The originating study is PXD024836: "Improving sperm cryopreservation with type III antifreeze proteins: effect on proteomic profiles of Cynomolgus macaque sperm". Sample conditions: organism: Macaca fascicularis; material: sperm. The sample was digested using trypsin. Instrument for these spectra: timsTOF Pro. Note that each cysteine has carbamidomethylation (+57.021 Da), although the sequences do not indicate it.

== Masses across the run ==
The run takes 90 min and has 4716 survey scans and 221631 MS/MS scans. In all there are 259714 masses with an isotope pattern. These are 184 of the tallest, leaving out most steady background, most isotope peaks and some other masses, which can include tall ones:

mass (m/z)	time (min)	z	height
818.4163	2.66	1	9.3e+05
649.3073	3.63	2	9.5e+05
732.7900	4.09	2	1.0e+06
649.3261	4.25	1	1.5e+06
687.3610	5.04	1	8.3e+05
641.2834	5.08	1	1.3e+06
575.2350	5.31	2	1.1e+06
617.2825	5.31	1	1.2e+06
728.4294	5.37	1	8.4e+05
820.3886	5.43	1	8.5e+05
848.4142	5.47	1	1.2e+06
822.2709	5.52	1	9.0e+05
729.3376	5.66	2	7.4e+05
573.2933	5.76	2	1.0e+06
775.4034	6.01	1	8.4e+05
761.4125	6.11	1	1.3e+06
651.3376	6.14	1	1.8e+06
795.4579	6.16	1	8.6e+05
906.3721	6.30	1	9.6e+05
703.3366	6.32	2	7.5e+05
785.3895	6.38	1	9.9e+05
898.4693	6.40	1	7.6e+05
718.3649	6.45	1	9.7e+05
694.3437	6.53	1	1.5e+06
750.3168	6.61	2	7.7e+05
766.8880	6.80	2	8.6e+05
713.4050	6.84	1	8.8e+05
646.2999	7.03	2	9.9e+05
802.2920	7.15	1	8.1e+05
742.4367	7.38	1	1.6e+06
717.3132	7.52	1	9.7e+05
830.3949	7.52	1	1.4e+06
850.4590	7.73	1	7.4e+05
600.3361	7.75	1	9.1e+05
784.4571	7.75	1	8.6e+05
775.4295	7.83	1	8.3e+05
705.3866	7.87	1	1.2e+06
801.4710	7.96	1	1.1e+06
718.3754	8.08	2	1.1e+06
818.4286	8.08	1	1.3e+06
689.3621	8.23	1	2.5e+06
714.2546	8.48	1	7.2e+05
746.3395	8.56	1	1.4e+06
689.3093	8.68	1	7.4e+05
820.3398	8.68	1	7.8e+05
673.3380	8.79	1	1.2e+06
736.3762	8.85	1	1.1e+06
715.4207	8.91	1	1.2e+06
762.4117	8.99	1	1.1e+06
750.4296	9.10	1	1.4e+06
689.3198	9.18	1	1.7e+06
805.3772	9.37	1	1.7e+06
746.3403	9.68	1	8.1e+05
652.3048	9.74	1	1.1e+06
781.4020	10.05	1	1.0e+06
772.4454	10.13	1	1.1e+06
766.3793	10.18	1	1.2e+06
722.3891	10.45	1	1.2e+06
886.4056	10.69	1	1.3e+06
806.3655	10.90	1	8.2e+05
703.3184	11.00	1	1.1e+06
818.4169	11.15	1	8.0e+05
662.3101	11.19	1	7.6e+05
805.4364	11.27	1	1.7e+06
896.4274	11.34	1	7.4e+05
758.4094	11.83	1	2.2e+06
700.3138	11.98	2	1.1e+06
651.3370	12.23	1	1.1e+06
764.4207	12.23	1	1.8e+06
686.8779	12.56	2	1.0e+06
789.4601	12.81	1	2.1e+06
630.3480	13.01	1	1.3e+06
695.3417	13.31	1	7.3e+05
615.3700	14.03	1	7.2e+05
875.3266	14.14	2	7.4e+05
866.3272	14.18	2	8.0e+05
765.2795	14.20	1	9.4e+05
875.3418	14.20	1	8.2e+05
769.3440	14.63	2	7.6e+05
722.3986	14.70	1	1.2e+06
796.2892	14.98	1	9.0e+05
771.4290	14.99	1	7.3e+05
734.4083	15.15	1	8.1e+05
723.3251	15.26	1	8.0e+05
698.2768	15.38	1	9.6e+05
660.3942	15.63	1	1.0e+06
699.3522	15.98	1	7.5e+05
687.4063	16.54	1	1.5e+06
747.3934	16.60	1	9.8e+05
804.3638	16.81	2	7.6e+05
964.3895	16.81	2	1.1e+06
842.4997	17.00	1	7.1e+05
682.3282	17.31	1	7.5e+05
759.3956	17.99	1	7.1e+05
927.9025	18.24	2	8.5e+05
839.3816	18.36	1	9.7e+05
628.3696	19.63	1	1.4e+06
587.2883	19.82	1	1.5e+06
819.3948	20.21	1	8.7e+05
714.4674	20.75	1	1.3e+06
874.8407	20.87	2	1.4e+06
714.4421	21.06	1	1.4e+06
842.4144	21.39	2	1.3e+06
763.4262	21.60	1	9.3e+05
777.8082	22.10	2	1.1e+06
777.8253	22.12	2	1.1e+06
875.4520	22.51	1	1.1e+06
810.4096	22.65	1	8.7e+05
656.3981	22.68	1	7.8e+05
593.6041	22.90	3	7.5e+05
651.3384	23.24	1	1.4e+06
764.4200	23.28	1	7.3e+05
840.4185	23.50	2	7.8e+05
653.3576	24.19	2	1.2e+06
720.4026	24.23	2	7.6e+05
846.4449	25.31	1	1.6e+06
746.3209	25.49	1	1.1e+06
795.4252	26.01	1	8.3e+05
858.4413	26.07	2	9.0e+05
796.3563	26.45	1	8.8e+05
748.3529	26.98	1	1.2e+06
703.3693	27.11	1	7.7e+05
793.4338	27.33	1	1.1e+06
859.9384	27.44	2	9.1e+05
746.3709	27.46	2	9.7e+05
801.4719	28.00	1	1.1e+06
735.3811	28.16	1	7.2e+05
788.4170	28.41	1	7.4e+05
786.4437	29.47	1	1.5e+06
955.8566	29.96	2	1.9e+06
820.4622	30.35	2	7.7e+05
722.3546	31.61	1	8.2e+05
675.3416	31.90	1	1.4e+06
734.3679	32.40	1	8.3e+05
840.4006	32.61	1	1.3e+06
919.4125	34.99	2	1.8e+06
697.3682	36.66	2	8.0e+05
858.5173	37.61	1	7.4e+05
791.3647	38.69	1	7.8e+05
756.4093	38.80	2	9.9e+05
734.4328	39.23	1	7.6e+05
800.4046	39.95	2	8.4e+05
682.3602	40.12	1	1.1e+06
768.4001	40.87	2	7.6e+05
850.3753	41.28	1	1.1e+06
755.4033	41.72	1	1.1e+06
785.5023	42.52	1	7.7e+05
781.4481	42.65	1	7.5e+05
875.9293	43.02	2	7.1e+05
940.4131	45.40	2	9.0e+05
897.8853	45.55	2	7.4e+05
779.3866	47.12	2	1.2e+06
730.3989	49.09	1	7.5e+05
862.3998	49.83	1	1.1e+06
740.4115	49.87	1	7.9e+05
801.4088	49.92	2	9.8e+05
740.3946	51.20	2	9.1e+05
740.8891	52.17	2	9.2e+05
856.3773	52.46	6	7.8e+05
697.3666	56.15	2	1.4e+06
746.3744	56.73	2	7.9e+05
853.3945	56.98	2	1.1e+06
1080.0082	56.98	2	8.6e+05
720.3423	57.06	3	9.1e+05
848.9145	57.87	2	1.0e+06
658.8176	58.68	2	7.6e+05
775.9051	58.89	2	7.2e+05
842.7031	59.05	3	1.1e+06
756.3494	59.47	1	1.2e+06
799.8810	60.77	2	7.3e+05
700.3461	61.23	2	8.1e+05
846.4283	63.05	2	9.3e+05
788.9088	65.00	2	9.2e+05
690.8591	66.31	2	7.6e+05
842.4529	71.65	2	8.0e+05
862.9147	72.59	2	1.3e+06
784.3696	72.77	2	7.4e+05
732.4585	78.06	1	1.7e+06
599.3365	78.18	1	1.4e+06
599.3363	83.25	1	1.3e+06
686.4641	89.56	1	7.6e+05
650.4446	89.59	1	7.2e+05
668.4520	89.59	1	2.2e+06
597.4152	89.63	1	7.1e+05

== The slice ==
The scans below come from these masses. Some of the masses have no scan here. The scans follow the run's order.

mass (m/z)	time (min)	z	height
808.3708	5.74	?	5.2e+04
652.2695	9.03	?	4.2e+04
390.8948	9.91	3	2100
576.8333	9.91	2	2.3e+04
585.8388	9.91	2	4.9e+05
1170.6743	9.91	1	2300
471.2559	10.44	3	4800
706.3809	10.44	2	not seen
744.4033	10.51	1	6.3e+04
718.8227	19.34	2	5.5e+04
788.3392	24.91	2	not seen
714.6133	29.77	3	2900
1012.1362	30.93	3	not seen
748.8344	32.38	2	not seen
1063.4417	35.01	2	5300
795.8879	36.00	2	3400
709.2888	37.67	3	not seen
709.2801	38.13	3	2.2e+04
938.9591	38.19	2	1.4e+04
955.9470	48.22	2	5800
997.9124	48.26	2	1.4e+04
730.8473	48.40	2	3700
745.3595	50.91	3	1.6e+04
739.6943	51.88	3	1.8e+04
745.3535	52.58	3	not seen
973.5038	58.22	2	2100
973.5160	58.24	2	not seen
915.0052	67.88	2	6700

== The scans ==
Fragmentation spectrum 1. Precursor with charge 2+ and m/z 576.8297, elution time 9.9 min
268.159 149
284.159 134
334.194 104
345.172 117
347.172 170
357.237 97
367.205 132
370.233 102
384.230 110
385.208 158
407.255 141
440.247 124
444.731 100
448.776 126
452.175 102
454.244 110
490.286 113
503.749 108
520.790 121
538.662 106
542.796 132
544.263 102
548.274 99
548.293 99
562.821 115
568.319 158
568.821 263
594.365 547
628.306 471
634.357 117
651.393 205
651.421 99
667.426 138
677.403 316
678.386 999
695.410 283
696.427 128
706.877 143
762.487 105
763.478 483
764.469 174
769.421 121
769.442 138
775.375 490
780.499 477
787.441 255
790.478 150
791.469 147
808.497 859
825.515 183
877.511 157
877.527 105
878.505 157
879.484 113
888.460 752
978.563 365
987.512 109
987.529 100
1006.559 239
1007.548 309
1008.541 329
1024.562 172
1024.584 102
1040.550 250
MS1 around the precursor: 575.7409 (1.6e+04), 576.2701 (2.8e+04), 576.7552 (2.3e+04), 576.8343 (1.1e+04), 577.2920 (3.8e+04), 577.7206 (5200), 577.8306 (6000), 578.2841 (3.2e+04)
What it could be:
#1 LNRPLTLS(-h2o)EK 70%
#2 LNRPLTLSE(-h2o)K 15%
Fragments explained for the first candidate: int. TLS(-h2o) at 284.159 | y3 at 345.172 | b3-NH3 at 367.205 | b3 at 384.230 | y4-H2O at 440.247 | p-NH3++ at 568.319 | b5 at 594.365 | b6-H2O at 677.403 | b6-NH3 at 678.386 | b6 at 695.410 | y7 at 769.442 | a7 at 780.499 | b7-H2O at 790.478 | b7-NH3 at 791.469 | b7 at 808.497 | b8 at 877.527 | a9 at 978.563 | b9 at 1006.559

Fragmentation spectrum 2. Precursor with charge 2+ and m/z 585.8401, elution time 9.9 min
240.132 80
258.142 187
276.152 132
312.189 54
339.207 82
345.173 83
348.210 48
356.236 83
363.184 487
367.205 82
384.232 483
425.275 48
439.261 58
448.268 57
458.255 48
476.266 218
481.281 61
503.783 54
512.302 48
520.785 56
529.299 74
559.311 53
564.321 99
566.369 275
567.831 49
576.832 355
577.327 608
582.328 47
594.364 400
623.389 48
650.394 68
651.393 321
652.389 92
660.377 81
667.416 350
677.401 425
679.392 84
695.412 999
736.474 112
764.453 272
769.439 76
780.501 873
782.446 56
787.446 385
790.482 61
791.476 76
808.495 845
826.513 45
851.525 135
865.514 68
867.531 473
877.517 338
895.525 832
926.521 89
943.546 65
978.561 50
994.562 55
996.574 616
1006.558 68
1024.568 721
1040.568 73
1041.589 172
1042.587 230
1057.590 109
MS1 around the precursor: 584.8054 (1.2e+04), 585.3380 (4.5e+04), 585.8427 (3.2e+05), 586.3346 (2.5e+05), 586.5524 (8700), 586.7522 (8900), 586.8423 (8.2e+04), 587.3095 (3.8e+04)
What it could be:
#1 LNRPLTLSEK 99%
Peaks accounted for: y2-H2O at 258.142 | y2 at 276.152 | int. PLT at 312.189 | b6-H2O++ at 339.207 | y3-H2O at 345.173 | b6++ at 348.210 | a3 at 356.236 | y3 at 363.184 | b3-NH3 at 367.205 | b3 at 384.232 | b8-H2O++ at 439.261 | b8++ at 448.268 | y4-H2O at 458.255 | y4 at 476.266 | b4 at 481.281 | b9-H2O++ at 503.783 | int. PLTLS at 512.302 | y9-NH3++ at 520.785 | y9++ at 529.299 | a5 at 566.369 | p-H2O++ at 576.832 | p-NH3++ at 577.327 | b5 at 594.364 | a6 at 667.416 | b6-H2O at 677.401 | b6 at 695.412 | y7-H2O at 769.439 | a7 at 780.501 | y7 at 787.446 | b7-H2O at 790.482 | b7-NH3 at 791.476 | b7 at 808.495 | a8 at 867.531 | b8-H2O at 877.517 | b8 at 895.525 | y8-NH3 at 926.521 | y8 at 943.546 | a9 at 996.574 | b9-H2O at 1006.558 | b9 at 1024.568 | y9-NH3 at 1040.568 | y9 at 1057.590

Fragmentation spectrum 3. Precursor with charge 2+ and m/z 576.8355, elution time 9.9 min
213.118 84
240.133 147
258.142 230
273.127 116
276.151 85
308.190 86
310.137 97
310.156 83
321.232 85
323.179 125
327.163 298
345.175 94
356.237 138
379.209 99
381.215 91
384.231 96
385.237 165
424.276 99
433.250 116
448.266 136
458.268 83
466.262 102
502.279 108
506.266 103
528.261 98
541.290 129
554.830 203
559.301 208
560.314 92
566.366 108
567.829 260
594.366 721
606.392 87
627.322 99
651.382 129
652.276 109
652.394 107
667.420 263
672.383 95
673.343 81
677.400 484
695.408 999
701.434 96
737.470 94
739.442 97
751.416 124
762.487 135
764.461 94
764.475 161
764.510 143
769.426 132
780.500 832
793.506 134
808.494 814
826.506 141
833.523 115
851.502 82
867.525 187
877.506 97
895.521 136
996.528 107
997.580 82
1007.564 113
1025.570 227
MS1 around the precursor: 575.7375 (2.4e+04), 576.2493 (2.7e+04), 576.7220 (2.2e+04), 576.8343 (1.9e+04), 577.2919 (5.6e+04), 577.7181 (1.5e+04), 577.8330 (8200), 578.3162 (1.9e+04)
Against scan 2, the neutral mass is about 18.01 Da lighter. Shared peaks include that scan's b3, b5, b6, b7, b8 and b8++. Shifted by that mass: scan 2's y2 to 258.142, y3 to 345.175.
What it could be:
#1 LNRPLTLSE(-h2o)K 80%
#2 LNRPLTLS(-h2o)EK 5%
Fragments explained for the first candidate: y2-H2O at 240.133 | y2 at 258.142 | y3-H2O at 327.163 | y3 at 345.175 | a3 at 356.237 | b3 at 384.231 | b8++ at 448.266 | y5-H2O at 541.290 | y5 at 559.301 | a5 at 566.366 | p-H2O++ at 567.829 | b5 at 594.366 | a6 at 667.420 | y6 at 672.383 | b6-H2O at 677.400 | b6 at 695.408 | a7 at 780.500 | b7 at 808.494 | a8 at 867.525 | b8 at 895.521

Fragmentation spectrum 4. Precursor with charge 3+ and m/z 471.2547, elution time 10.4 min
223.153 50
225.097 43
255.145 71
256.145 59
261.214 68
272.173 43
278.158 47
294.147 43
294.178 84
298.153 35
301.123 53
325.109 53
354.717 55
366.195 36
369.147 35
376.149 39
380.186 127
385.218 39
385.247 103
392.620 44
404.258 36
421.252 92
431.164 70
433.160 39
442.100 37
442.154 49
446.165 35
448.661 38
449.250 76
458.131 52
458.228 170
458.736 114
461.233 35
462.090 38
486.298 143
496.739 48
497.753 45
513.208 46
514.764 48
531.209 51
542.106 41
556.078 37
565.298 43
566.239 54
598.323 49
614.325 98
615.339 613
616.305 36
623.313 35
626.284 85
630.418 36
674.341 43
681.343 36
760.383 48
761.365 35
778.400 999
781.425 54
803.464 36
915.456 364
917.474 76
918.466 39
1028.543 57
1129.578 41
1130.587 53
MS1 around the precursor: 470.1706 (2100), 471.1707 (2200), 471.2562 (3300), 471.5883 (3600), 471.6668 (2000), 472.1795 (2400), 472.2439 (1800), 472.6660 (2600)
What it could be:
#1 GKPTIHYETLPR 99%
Peaks accounted for: y2-NH3 at 255.145 | y2 at 272.173 | y3 at 385.247 | y7++ at 458.228 | y4 at 486.298 | y9++ at 565.298 | y5 at 615.339 | y6-H2O at 760.383 | y6-NH3 at 761.365 | y6 at 778.400 | y7 at 915.456 | y8 at 1028.543 | y9 at 1129.578 | y9 isotope at 1130.587

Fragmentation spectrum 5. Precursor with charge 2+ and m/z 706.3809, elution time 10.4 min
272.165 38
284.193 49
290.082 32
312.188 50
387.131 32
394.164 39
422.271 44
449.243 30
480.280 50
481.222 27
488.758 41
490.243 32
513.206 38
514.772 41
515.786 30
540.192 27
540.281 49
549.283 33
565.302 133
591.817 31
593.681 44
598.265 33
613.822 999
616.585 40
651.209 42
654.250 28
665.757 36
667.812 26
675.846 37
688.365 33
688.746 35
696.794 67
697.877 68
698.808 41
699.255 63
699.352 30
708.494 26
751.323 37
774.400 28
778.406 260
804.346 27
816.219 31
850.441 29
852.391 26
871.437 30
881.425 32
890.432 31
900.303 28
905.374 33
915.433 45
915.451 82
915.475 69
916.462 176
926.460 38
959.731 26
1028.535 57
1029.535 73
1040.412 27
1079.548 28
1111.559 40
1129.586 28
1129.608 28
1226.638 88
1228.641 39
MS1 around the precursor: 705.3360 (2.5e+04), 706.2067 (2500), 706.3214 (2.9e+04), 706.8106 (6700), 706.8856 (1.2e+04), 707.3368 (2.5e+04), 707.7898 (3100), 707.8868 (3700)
The same neutral mass as scan 4, in a different charge state and at about the same time. Recurring here: that scan's y2, y6, y7, y8 and y9++.
What it could be:
#1 GKPTIHYETLPR 99%
Peaks accounted for: y2 at 272.165 | int. PTI at 312.188 | int. PTIH at 449.243 | b5-NH3 at 480.280 | y8++ at 514.772 | y9++ at 565.302 | y10++ at 613.822 | p-NH3++ at 697.877 | y6 at 778.406 | y7 at 915.475 | b8 at 926.460 | y8 at 1028.535 | y8 isotope at 1029.535 | y9-H2O at 1111.559 | y9 at 1129.608 | y10 at 1226.638

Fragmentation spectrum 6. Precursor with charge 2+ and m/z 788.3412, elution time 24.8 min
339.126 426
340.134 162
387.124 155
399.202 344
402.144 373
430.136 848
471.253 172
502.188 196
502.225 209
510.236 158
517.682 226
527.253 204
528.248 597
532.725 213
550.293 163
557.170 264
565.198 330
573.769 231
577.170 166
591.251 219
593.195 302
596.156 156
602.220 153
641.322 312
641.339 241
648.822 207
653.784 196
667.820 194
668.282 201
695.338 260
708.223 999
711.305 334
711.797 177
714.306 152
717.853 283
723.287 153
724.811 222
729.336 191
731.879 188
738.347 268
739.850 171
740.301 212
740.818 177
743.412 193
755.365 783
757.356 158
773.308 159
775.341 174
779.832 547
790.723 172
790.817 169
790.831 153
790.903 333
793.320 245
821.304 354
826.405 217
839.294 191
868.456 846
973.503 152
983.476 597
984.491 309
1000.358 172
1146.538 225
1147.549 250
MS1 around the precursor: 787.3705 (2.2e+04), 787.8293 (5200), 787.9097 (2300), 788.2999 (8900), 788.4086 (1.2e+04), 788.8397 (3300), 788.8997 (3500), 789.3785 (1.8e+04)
What it could be:
#1 PGDCYDINLESHR 99%
Peaks accounted for: y3 at 399.202 | b4 at 430.136 | y4-H2O at 510.236 | y4 at 528.248 | a5 at 565.198 | y9++ at 573.769 | b5 at 593.195 | y5 at 641.339 | y10++ at 653.784 | b6 at 708.223 | y11++ at 711.305 | y6-NH3 at 738.347 | y6 at 755.365 | p-NH3++ at 779.832 | b7 at 821.304 | y7 at 868.456 | y8 at 983.476 | y9 at 1146.538 | y9 isotope at 1147.549

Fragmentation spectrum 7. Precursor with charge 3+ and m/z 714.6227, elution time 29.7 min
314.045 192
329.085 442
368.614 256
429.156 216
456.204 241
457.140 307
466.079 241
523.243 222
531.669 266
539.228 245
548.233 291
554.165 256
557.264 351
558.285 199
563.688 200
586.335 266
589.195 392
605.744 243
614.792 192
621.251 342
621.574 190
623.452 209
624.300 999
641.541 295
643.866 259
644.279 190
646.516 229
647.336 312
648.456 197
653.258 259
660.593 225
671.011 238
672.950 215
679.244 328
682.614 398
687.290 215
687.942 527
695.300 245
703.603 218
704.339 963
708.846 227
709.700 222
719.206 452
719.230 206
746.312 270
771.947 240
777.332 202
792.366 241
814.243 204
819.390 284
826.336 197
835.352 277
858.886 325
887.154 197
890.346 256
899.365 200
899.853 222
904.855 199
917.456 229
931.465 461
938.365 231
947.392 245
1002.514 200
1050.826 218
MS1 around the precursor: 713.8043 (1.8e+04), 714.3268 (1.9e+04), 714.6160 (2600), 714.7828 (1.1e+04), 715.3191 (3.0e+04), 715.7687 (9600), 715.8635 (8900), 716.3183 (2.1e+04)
What it could be: no confident match

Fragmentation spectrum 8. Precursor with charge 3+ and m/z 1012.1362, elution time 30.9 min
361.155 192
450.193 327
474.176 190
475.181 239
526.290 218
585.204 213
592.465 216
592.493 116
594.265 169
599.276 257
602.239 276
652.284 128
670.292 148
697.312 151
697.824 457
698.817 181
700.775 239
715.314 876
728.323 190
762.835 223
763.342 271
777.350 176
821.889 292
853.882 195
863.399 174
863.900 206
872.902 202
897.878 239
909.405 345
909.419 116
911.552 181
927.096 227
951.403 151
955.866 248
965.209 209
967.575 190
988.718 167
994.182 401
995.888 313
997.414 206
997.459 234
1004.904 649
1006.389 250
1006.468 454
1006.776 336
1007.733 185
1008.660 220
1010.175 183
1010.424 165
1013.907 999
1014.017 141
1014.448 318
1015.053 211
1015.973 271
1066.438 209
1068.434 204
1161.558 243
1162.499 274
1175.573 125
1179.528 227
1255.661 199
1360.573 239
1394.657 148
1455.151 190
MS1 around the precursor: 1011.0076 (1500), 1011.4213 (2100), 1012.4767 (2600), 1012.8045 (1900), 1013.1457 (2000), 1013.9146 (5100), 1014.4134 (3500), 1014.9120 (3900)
What it could be:
#1 QEESQIPGKEEEASVTILDSSEEDKEK 90%
Peaks accounted for: b4 at 474.176 | b5-NH3 at 585.204 | b5 at 602.239 | int. PGKEEE at 670.292 | b6-H2O at 697.312 | b6 at 715.314 | b13++ at 728.323 | b14-H2O++ at 762.835 | b14-H2O++ isotope at 763.342 | y6 at 777.350 | y9 at 1066.438 | y10-NH3 at 1162.499 | y10 at 1179.528

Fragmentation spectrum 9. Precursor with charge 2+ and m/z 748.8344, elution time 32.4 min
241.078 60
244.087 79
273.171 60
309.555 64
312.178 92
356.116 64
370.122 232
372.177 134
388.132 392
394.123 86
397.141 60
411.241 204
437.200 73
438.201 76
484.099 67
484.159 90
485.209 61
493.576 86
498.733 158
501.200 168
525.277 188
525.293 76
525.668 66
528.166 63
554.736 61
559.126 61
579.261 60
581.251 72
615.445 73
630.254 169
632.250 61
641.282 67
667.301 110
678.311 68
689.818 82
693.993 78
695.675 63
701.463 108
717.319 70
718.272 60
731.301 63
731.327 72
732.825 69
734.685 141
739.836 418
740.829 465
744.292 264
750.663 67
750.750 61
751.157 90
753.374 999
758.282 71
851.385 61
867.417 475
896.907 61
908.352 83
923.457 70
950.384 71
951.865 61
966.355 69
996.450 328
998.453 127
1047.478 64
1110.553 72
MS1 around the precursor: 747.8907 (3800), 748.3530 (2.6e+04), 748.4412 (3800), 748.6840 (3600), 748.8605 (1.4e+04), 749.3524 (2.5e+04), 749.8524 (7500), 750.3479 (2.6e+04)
What it could be:
#1 EEELENPMNVHR 99%
Peaks accounted for: b2-H2O at 241.078 | y2 at 312.178 | b3-H2O at 370.122 | b3 at 388.132 | y3 at 411.241 | y8++ at 498.733 | y4 at 525.293 | int. PMNVH at 579.261 | b5 at 630.254 | p-H2O++ at 739.836 | b6 at 744.292 | y6 at 753.374 | y7 at 867.417 | y8 at 996.450

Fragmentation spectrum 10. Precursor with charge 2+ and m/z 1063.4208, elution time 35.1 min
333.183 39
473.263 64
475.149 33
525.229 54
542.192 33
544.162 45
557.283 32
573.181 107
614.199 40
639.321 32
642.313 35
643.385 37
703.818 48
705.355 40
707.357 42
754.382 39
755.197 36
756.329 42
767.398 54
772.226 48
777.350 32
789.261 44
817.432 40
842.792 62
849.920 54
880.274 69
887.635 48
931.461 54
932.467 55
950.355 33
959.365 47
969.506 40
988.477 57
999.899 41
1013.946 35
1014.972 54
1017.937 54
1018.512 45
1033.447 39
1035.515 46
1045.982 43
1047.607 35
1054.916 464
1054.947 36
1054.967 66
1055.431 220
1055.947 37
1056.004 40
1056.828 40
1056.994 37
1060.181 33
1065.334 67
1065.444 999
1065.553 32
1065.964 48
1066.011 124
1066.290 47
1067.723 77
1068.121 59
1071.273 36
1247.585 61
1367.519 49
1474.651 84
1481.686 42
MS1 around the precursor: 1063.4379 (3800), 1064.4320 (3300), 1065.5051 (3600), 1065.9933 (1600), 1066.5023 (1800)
What it could be:
#1 QGCENMCPSMNLFSHGTR 55%
Peaks accounted for: y3 at 333.183 | y5 at 557.283 | y12++ at 703.818 | y7 at 817.432 | b7 at 880.274 | y8 at 931.461 | y8 isotope at 932.467 | p-NH3++ at 1054.916

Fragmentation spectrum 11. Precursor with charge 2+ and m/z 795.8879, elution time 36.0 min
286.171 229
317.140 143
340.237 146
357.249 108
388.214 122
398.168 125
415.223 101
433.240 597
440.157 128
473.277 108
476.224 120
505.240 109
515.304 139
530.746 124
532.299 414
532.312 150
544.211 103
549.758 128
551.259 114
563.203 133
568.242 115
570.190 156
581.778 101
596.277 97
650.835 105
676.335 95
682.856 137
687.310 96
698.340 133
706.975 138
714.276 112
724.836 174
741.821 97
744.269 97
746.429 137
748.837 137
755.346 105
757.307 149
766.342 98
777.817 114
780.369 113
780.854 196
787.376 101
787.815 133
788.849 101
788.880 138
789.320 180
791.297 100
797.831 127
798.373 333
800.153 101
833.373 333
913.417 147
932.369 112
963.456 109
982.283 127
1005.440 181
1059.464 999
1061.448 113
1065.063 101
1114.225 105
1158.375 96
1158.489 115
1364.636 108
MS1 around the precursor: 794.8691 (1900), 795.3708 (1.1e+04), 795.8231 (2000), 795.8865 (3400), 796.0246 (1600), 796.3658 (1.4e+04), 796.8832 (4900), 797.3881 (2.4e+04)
What it could be:
#1 SVVFVPEPCSQDVK 90%
Peaks accounted for: b3 at 286.171 | b4 at 433.240 | b5 at 532.312 | p-NH3++ at 787.376 | y7 at 833.373 | y9 at 1059.464

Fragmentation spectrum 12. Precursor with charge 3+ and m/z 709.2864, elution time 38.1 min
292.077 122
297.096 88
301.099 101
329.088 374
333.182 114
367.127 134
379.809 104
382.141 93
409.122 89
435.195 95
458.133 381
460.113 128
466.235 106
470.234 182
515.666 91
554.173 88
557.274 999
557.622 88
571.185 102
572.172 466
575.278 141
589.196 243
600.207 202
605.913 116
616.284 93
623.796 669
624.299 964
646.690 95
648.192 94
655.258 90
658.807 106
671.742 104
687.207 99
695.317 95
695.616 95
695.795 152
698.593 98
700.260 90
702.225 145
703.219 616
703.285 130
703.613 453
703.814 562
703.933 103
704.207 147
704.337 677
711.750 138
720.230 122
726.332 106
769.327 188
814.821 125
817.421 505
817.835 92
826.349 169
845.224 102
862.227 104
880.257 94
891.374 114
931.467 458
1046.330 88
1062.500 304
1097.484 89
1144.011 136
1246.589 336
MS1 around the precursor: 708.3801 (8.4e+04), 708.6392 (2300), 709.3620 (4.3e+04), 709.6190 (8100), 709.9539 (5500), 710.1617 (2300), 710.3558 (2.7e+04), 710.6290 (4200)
What it could be:
#1 QGCENMCPSMNLFSHGTR 99%
Peaks accounted for: int. MC at 292.077 | b3-NH3 at 329.088 | y3 at 333.182 | b4-NH3 at 458.133 | y8++ at 466.235 | y4 at 470.234 | y5 at 557.274 | b5-H2O at 571.185 | b5-NH3 at 572.172 | y10++ at 575.278 | b5 at 589.196 | y11++ at 623.796 | y11++ isotope at 624.299 | b6-H2O at 702.225 | b6-NH3 at 703.219 | p-H2O+++ at 703.285 | p-NH3+++ at 703.613 | y12++ at 703.814 | y6 at 704.337 | b6 at 720.230 | y13++ at 769.327 | y7 at 817.421 | y14-NH3++ at 817.835 | y14++ at 826.349 | b7 at 880.257 | y8 at 931.467 | b9-H2O at 1046.330 | y9 at 1062.500 | y11 at 1246.589

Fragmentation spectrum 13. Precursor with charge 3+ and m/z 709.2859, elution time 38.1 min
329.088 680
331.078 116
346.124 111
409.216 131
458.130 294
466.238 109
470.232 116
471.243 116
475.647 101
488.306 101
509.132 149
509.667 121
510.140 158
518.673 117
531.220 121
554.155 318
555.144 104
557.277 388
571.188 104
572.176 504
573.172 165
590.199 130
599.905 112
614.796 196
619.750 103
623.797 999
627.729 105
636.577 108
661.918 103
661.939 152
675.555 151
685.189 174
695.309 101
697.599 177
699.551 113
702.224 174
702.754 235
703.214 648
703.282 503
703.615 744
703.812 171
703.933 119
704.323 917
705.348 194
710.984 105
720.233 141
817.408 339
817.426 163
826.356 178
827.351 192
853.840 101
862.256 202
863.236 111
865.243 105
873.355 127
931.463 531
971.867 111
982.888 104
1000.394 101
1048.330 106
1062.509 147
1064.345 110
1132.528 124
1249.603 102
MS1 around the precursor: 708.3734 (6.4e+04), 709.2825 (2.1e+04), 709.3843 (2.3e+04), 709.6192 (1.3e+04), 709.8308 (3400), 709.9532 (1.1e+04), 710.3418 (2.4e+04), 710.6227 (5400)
The same precursor as scan 12 and at about the same time. Recurring here: scan 12's y5, y7, y8, y8++, y9, y11++, y12++ and y14++.
What it could be:
#1 QGCENMCPSMNLFSHGTR 90%
Peaks accounted for: b3-NH3 at 329.088 | y7++ at 409.216 | b4-NH3 at 458.130 | y8++ at 466.238 | y5 at 557.277 | b5-H2O at 571.188 | b5-NH3 at 572.176 | y11-H2O++ at 614.796 | y11++ at 623.797 | y12-NH3++ at 695.309 | b6-H2O at 702.224 | b6-NH3 at 703.214 | p-H2O+++ at 703.282 | p-NH3+++ at 703.615 | y12++ at 703.812 | b6 at 720.233 | y7 at 817.426 | y14++ at 826.356 | b7-H2O at 862.256 | b7-NH3 at 863.236 | y8 at 931.463 | y9 at 1062.509 | b9 at 1064.345 | y10-NH3 at 1132.528

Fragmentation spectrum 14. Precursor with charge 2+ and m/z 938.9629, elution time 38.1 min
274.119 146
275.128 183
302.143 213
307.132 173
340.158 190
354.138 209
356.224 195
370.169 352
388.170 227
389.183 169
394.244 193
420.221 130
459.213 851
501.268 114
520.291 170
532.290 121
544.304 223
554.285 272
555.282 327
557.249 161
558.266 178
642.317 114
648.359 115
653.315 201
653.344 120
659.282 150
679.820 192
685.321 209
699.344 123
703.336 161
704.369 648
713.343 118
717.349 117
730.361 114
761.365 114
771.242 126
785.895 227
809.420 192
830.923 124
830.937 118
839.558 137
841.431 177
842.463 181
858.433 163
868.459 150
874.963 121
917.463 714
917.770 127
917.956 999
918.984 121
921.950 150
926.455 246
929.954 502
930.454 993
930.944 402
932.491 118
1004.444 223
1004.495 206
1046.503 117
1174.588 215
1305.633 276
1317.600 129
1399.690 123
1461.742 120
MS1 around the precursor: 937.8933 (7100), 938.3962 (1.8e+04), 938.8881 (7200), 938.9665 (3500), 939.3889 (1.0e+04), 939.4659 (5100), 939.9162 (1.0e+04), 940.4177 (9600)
What it could be:
#1 ESK(carb)ALMGLYHGQVLCK 80%
#2 (carb)-ESKALMGLYHGQVLCK 5%
Fragments explained for the first candidate: int. LC at 274.119 | int. K(carb)AL at 356.224 | b3-H2O at 370.169 | b3 at 388.170 | y3 at 420.221 | b4 at 459.213 | b5-H2O at 554.285 | y11++ at 653.315 | b12++ at 679.820 | b6-H2O at 685.321 | b6 at 703.336 | y6 at 704.369 | b14++ at 785.895 | y14++ at 830.937 | y7 at 841.431 | p-H2O++ at 929.954 | p-NH3++ at 930.454 | y8 at 1004.495 | y10 at 1174.588 | y11 at 1305.633

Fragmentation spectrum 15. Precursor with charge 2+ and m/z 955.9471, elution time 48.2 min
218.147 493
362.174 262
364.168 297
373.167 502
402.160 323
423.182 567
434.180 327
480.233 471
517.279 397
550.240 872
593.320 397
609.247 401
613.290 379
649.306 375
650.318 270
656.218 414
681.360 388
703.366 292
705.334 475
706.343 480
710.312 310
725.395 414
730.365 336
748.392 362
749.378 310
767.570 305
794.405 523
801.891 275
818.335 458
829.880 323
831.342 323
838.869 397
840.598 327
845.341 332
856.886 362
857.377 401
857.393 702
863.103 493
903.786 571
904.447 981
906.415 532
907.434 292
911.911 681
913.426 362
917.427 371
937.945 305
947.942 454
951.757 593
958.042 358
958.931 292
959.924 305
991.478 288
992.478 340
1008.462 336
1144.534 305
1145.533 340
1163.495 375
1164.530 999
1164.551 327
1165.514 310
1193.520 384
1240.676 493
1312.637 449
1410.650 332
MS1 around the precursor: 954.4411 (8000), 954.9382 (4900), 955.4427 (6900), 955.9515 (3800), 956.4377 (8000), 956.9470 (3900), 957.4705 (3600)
What it could be:
#1 VVSTDFVGDSHSSIFDAK 99%
Peaks accounted for: y2 at 218.147 | y5 at 593.320 | b6 at 649.306 | y13++ at 705.334 | b7-H2O at 730.365 | b7 at 748.392 | y7-H2O at 749.378 | y16++ at 856.886 | y16++ isotope at 857.393 | y8 at 904.447 | y17++ at 906.415 | y9 at 991.478 | y9 isotope at 992.478 | b11 at 1144.534 | y11-H2O at 1145.533

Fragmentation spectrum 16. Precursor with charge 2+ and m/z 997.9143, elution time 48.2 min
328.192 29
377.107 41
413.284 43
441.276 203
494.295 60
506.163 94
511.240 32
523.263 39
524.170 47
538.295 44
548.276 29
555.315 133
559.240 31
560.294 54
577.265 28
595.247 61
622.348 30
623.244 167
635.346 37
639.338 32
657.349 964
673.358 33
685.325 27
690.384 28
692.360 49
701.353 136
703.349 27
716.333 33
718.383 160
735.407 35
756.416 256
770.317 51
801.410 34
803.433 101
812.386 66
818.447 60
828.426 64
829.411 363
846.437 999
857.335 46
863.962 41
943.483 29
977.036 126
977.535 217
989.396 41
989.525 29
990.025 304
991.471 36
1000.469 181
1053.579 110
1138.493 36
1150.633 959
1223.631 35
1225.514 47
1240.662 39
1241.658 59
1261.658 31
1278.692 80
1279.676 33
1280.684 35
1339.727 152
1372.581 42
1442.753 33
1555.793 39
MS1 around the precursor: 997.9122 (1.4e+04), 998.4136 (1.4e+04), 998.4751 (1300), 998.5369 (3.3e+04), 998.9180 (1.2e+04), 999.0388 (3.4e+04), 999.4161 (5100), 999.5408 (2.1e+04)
What it could be:
#1 CESFVFSGCDGNLNNFK 90%
Peaks accounted for: b3 at 377.107 | b4-H2O at 506.163 | b4 at 524.170 | a5 at 595.247 | b5 at 623.244 | y5 at 635.346 | b6 at 770.317 | b7 at 857.335 | p-NH3++ at 989.396 | y10 at 1138.493 | y11 at 1225.514 | y12 at 1372.581

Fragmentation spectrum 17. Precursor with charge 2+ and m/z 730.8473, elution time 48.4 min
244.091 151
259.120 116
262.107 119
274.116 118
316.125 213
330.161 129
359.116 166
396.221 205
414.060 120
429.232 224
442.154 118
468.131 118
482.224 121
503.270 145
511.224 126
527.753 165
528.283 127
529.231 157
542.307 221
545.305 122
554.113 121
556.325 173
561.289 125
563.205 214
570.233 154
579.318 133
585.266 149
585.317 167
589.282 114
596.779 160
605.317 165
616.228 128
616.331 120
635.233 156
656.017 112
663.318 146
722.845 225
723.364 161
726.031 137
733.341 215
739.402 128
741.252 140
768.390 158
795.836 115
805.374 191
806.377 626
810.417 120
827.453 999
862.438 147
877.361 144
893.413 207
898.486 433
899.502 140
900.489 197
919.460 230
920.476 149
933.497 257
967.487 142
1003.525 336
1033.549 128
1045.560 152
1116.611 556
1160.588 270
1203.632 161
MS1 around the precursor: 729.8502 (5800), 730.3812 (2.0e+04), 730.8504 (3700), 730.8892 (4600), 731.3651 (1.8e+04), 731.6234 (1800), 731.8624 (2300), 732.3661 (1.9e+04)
What it could be:
#1 GDEGGFAPNILENK 90%
Peaks accounted for: b4 at 359.116 | b6 at 563.205 | b7-H2O at 616.228 | y7 at 827.453 | y8 at 898.486 | y9 at 1045.560

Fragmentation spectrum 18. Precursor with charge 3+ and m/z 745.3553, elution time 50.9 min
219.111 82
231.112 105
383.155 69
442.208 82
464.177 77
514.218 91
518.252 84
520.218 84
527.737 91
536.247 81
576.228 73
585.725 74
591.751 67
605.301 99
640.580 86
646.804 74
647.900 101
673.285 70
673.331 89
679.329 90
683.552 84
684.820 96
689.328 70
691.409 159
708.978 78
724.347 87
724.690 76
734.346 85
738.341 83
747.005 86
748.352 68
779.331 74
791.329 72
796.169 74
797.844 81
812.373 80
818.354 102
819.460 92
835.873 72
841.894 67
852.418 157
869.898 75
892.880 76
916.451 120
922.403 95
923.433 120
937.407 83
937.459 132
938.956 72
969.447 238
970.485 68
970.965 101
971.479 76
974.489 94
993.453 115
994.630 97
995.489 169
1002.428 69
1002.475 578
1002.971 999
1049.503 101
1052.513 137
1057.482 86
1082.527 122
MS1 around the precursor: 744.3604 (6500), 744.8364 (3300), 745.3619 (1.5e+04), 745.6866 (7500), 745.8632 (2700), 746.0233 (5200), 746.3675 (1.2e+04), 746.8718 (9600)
What it could be:
#1 MVN(deam)GQEELHIISM(ox)ETTSIGK 80%
Peaks accounted for: b2 at 231.112 | b9++ at 520.218 | y15++ at 852.418 | y16++ at 916.451 | y9 at 969.447 | y18++ at 1002.475 | y18++ isotope at 1002.971 | y10 at 1082.527

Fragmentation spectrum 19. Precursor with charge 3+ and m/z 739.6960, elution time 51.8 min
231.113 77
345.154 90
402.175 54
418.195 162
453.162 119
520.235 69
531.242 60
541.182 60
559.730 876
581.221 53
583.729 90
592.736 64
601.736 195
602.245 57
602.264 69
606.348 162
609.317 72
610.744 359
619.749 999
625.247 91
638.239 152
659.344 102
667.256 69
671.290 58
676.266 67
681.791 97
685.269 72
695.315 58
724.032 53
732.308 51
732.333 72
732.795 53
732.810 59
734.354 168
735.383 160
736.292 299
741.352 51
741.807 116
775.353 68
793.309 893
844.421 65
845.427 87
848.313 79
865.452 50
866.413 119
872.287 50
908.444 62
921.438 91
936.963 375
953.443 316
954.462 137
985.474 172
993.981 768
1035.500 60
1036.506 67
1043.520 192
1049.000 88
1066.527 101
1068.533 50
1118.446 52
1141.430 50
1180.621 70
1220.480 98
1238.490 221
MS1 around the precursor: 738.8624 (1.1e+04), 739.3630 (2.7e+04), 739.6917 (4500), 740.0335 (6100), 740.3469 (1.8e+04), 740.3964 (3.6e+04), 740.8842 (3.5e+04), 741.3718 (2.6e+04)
What it could be:
#1 MVNGQEELHIISMETTSIGK 99%
Peaks accounted for: b2 at 231.113 | b3 at 345.154 | b4 at 402.175 | y6 at 606.348 | y7 at 735.383 | y15++ at 844.421 | y8 at 866.413 | y16++ at 908.444 | y17++ at 936.963 | y9 at 953.443 | y18-NH3++ at 985.474 | y18++ at 993.981 | y19++ at 1043.520 | y10 at 1066.527

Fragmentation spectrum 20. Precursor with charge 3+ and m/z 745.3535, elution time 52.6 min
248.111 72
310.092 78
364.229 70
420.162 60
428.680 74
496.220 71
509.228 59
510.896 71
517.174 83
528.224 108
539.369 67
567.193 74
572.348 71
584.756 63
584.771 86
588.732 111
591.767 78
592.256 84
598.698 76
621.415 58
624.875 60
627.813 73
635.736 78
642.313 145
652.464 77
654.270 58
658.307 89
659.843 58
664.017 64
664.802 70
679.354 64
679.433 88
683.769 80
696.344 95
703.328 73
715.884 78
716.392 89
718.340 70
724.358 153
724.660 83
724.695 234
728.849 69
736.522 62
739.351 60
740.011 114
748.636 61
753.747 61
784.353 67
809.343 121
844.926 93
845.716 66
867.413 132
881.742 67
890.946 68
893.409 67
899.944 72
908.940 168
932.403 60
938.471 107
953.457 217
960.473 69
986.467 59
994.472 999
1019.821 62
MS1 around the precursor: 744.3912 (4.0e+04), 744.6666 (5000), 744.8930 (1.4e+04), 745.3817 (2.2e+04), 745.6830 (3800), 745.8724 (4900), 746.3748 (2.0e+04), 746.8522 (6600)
What it could be: no confident match

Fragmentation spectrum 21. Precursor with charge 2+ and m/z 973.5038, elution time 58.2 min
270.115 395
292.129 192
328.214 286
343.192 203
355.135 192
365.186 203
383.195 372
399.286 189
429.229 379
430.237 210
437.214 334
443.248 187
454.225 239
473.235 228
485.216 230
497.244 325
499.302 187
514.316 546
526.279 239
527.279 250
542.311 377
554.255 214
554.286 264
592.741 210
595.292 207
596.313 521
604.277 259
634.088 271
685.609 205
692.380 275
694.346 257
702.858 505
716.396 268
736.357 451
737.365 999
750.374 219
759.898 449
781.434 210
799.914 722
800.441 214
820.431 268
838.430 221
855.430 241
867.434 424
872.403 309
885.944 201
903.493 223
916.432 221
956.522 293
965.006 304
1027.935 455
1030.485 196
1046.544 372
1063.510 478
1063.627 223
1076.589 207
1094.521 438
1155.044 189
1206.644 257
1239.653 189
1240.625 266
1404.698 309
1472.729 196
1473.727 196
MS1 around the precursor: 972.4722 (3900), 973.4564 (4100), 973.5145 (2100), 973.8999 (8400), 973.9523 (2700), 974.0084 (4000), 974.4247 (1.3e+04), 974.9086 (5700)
What it could be:
#1 LVTDLPNVQQEIVNIHN 75%
Peaks accounted for: y2 at 270.115 | y3-H2O at 365.186 | y3 at 383.195 | b4 at 429.229 | y4 at 497.244 | a5 at 514.316 | b5 at 542.311 | y5 at 596.313 | y12-NH3++ at 694.346 | y12++ at 702.858 | y7-H2O at 820.431 | y7 at 838.430 | y15++ at 867.434 | p-NH3++ at 965.006 | y12 at 1404.698

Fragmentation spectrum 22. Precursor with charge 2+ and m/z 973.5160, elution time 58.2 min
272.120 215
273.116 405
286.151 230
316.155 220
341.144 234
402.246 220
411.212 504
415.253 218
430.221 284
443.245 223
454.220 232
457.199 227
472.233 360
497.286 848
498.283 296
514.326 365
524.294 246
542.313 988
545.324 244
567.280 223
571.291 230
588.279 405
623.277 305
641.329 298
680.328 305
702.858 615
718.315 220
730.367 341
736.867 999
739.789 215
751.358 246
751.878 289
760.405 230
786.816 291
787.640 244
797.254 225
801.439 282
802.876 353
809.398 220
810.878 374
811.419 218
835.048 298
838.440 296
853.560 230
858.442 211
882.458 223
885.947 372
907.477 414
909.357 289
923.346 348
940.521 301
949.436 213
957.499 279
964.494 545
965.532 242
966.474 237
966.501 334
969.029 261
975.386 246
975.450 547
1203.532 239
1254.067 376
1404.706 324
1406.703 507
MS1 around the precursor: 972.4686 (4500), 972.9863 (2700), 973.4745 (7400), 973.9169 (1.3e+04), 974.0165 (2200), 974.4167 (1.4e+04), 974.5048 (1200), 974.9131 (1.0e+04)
What it could be:
#1 LVTDLPNVQQEIVNIHN 30%
Peaks accounted for: b4-H2O at 411.212 | b5-H2O at 524.294 | b5 at 542.313 | y12++ at 702.858 | y7 at 838.440 | y15-H2O++ at 858.442 | b16++ at 907.477 | p-H2O++ at 964.494 | y8 at 966.501 | y12 at 1404.706

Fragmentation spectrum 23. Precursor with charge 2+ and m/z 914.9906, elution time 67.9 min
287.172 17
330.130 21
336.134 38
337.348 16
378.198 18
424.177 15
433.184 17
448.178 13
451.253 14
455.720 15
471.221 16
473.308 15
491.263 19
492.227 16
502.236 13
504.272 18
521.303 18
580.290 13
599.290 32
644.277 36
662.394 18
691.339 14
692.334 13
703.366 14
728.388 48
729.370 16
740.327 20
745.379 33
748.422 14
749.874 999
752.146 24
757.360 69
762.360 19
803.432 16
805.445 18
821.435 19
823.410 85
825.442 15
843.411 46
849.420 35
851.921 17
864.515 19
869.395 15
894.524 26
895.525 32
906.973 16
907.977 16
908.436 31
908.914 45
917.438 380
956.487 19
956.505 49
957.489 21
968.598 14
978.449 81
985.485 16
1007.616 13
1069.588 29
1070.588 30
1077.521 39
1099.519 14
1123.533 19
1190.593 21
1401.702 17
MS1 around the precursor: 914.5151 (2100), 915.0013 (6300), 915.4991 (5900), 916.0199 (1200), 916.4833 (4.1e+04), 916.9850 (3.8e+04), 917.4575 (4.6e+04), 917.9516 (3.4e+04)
What it could be:
#1 YGLHQDFPSVVLVGLGK 35%
#2 GGPGGELPRGPQAGLGPRR 10%
Fragments explained for the first candidate: y5 at 473.308 | b5 at 599.290 | b13++ at 728.388 | y14++ at 748.422 | y10 at 968.598

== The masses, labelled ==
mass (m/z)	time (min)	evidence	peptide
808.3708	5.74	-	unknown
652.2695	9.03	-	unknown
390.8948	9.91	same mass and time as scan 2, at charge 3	LNRPLTLSEK
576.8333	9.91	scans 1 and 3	LNRPLTLSE(-h2o)K (site uncertain)
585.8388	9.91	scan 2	LNRPLTLSEK
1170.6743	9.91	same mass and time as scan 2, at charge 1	LNRPLTLSEK
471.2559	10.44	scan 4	GKPTIHYETLPR
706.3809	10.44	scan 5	GKPTIHYETLPR
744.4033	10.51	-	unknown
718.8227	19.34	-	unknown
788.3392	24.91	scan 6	PGDCYDINLESHR
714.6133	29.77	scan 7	unknown
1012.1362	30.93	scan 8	QEESQIPGKEEEASVTILDSSEEDKEK
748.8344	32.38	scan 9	EEELENPMNVHR
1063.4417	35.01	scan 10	QGCENMCPSMNLFSHGTR (uncertain)
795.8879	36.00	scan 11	SVVFVPEPCSQDVK
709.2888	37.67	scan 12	QGCENMCPSMNLFSHGTR
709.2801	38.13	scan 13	QGCENMCPSMNLFSHGTR
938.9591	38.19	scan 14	ESK(carb)ALMGLYHGQVLCK (site uncertain)
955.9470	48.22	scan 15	VVSTDFVGDSHSSIFDAK
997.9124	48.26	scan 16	CESFVFSGCDGNLNNFK
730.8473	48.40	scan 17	GDEGGFAPNILENK
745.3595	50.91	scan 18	MVN(deam)GQEELHIISM(ox)ETTSIGK (uncertain)
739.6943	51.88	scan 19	MVNGQEELHIISMETTSIGK
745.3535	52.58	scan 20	unknown
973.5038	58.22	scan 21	LVTDLPNVQQEIVNIHN (uncertain)
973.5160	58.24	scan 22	LVTDLPNVQQEIVNIHN (only a guess)
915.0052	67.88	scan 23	YGLHQDFPSVVLVGLGK (only a guess)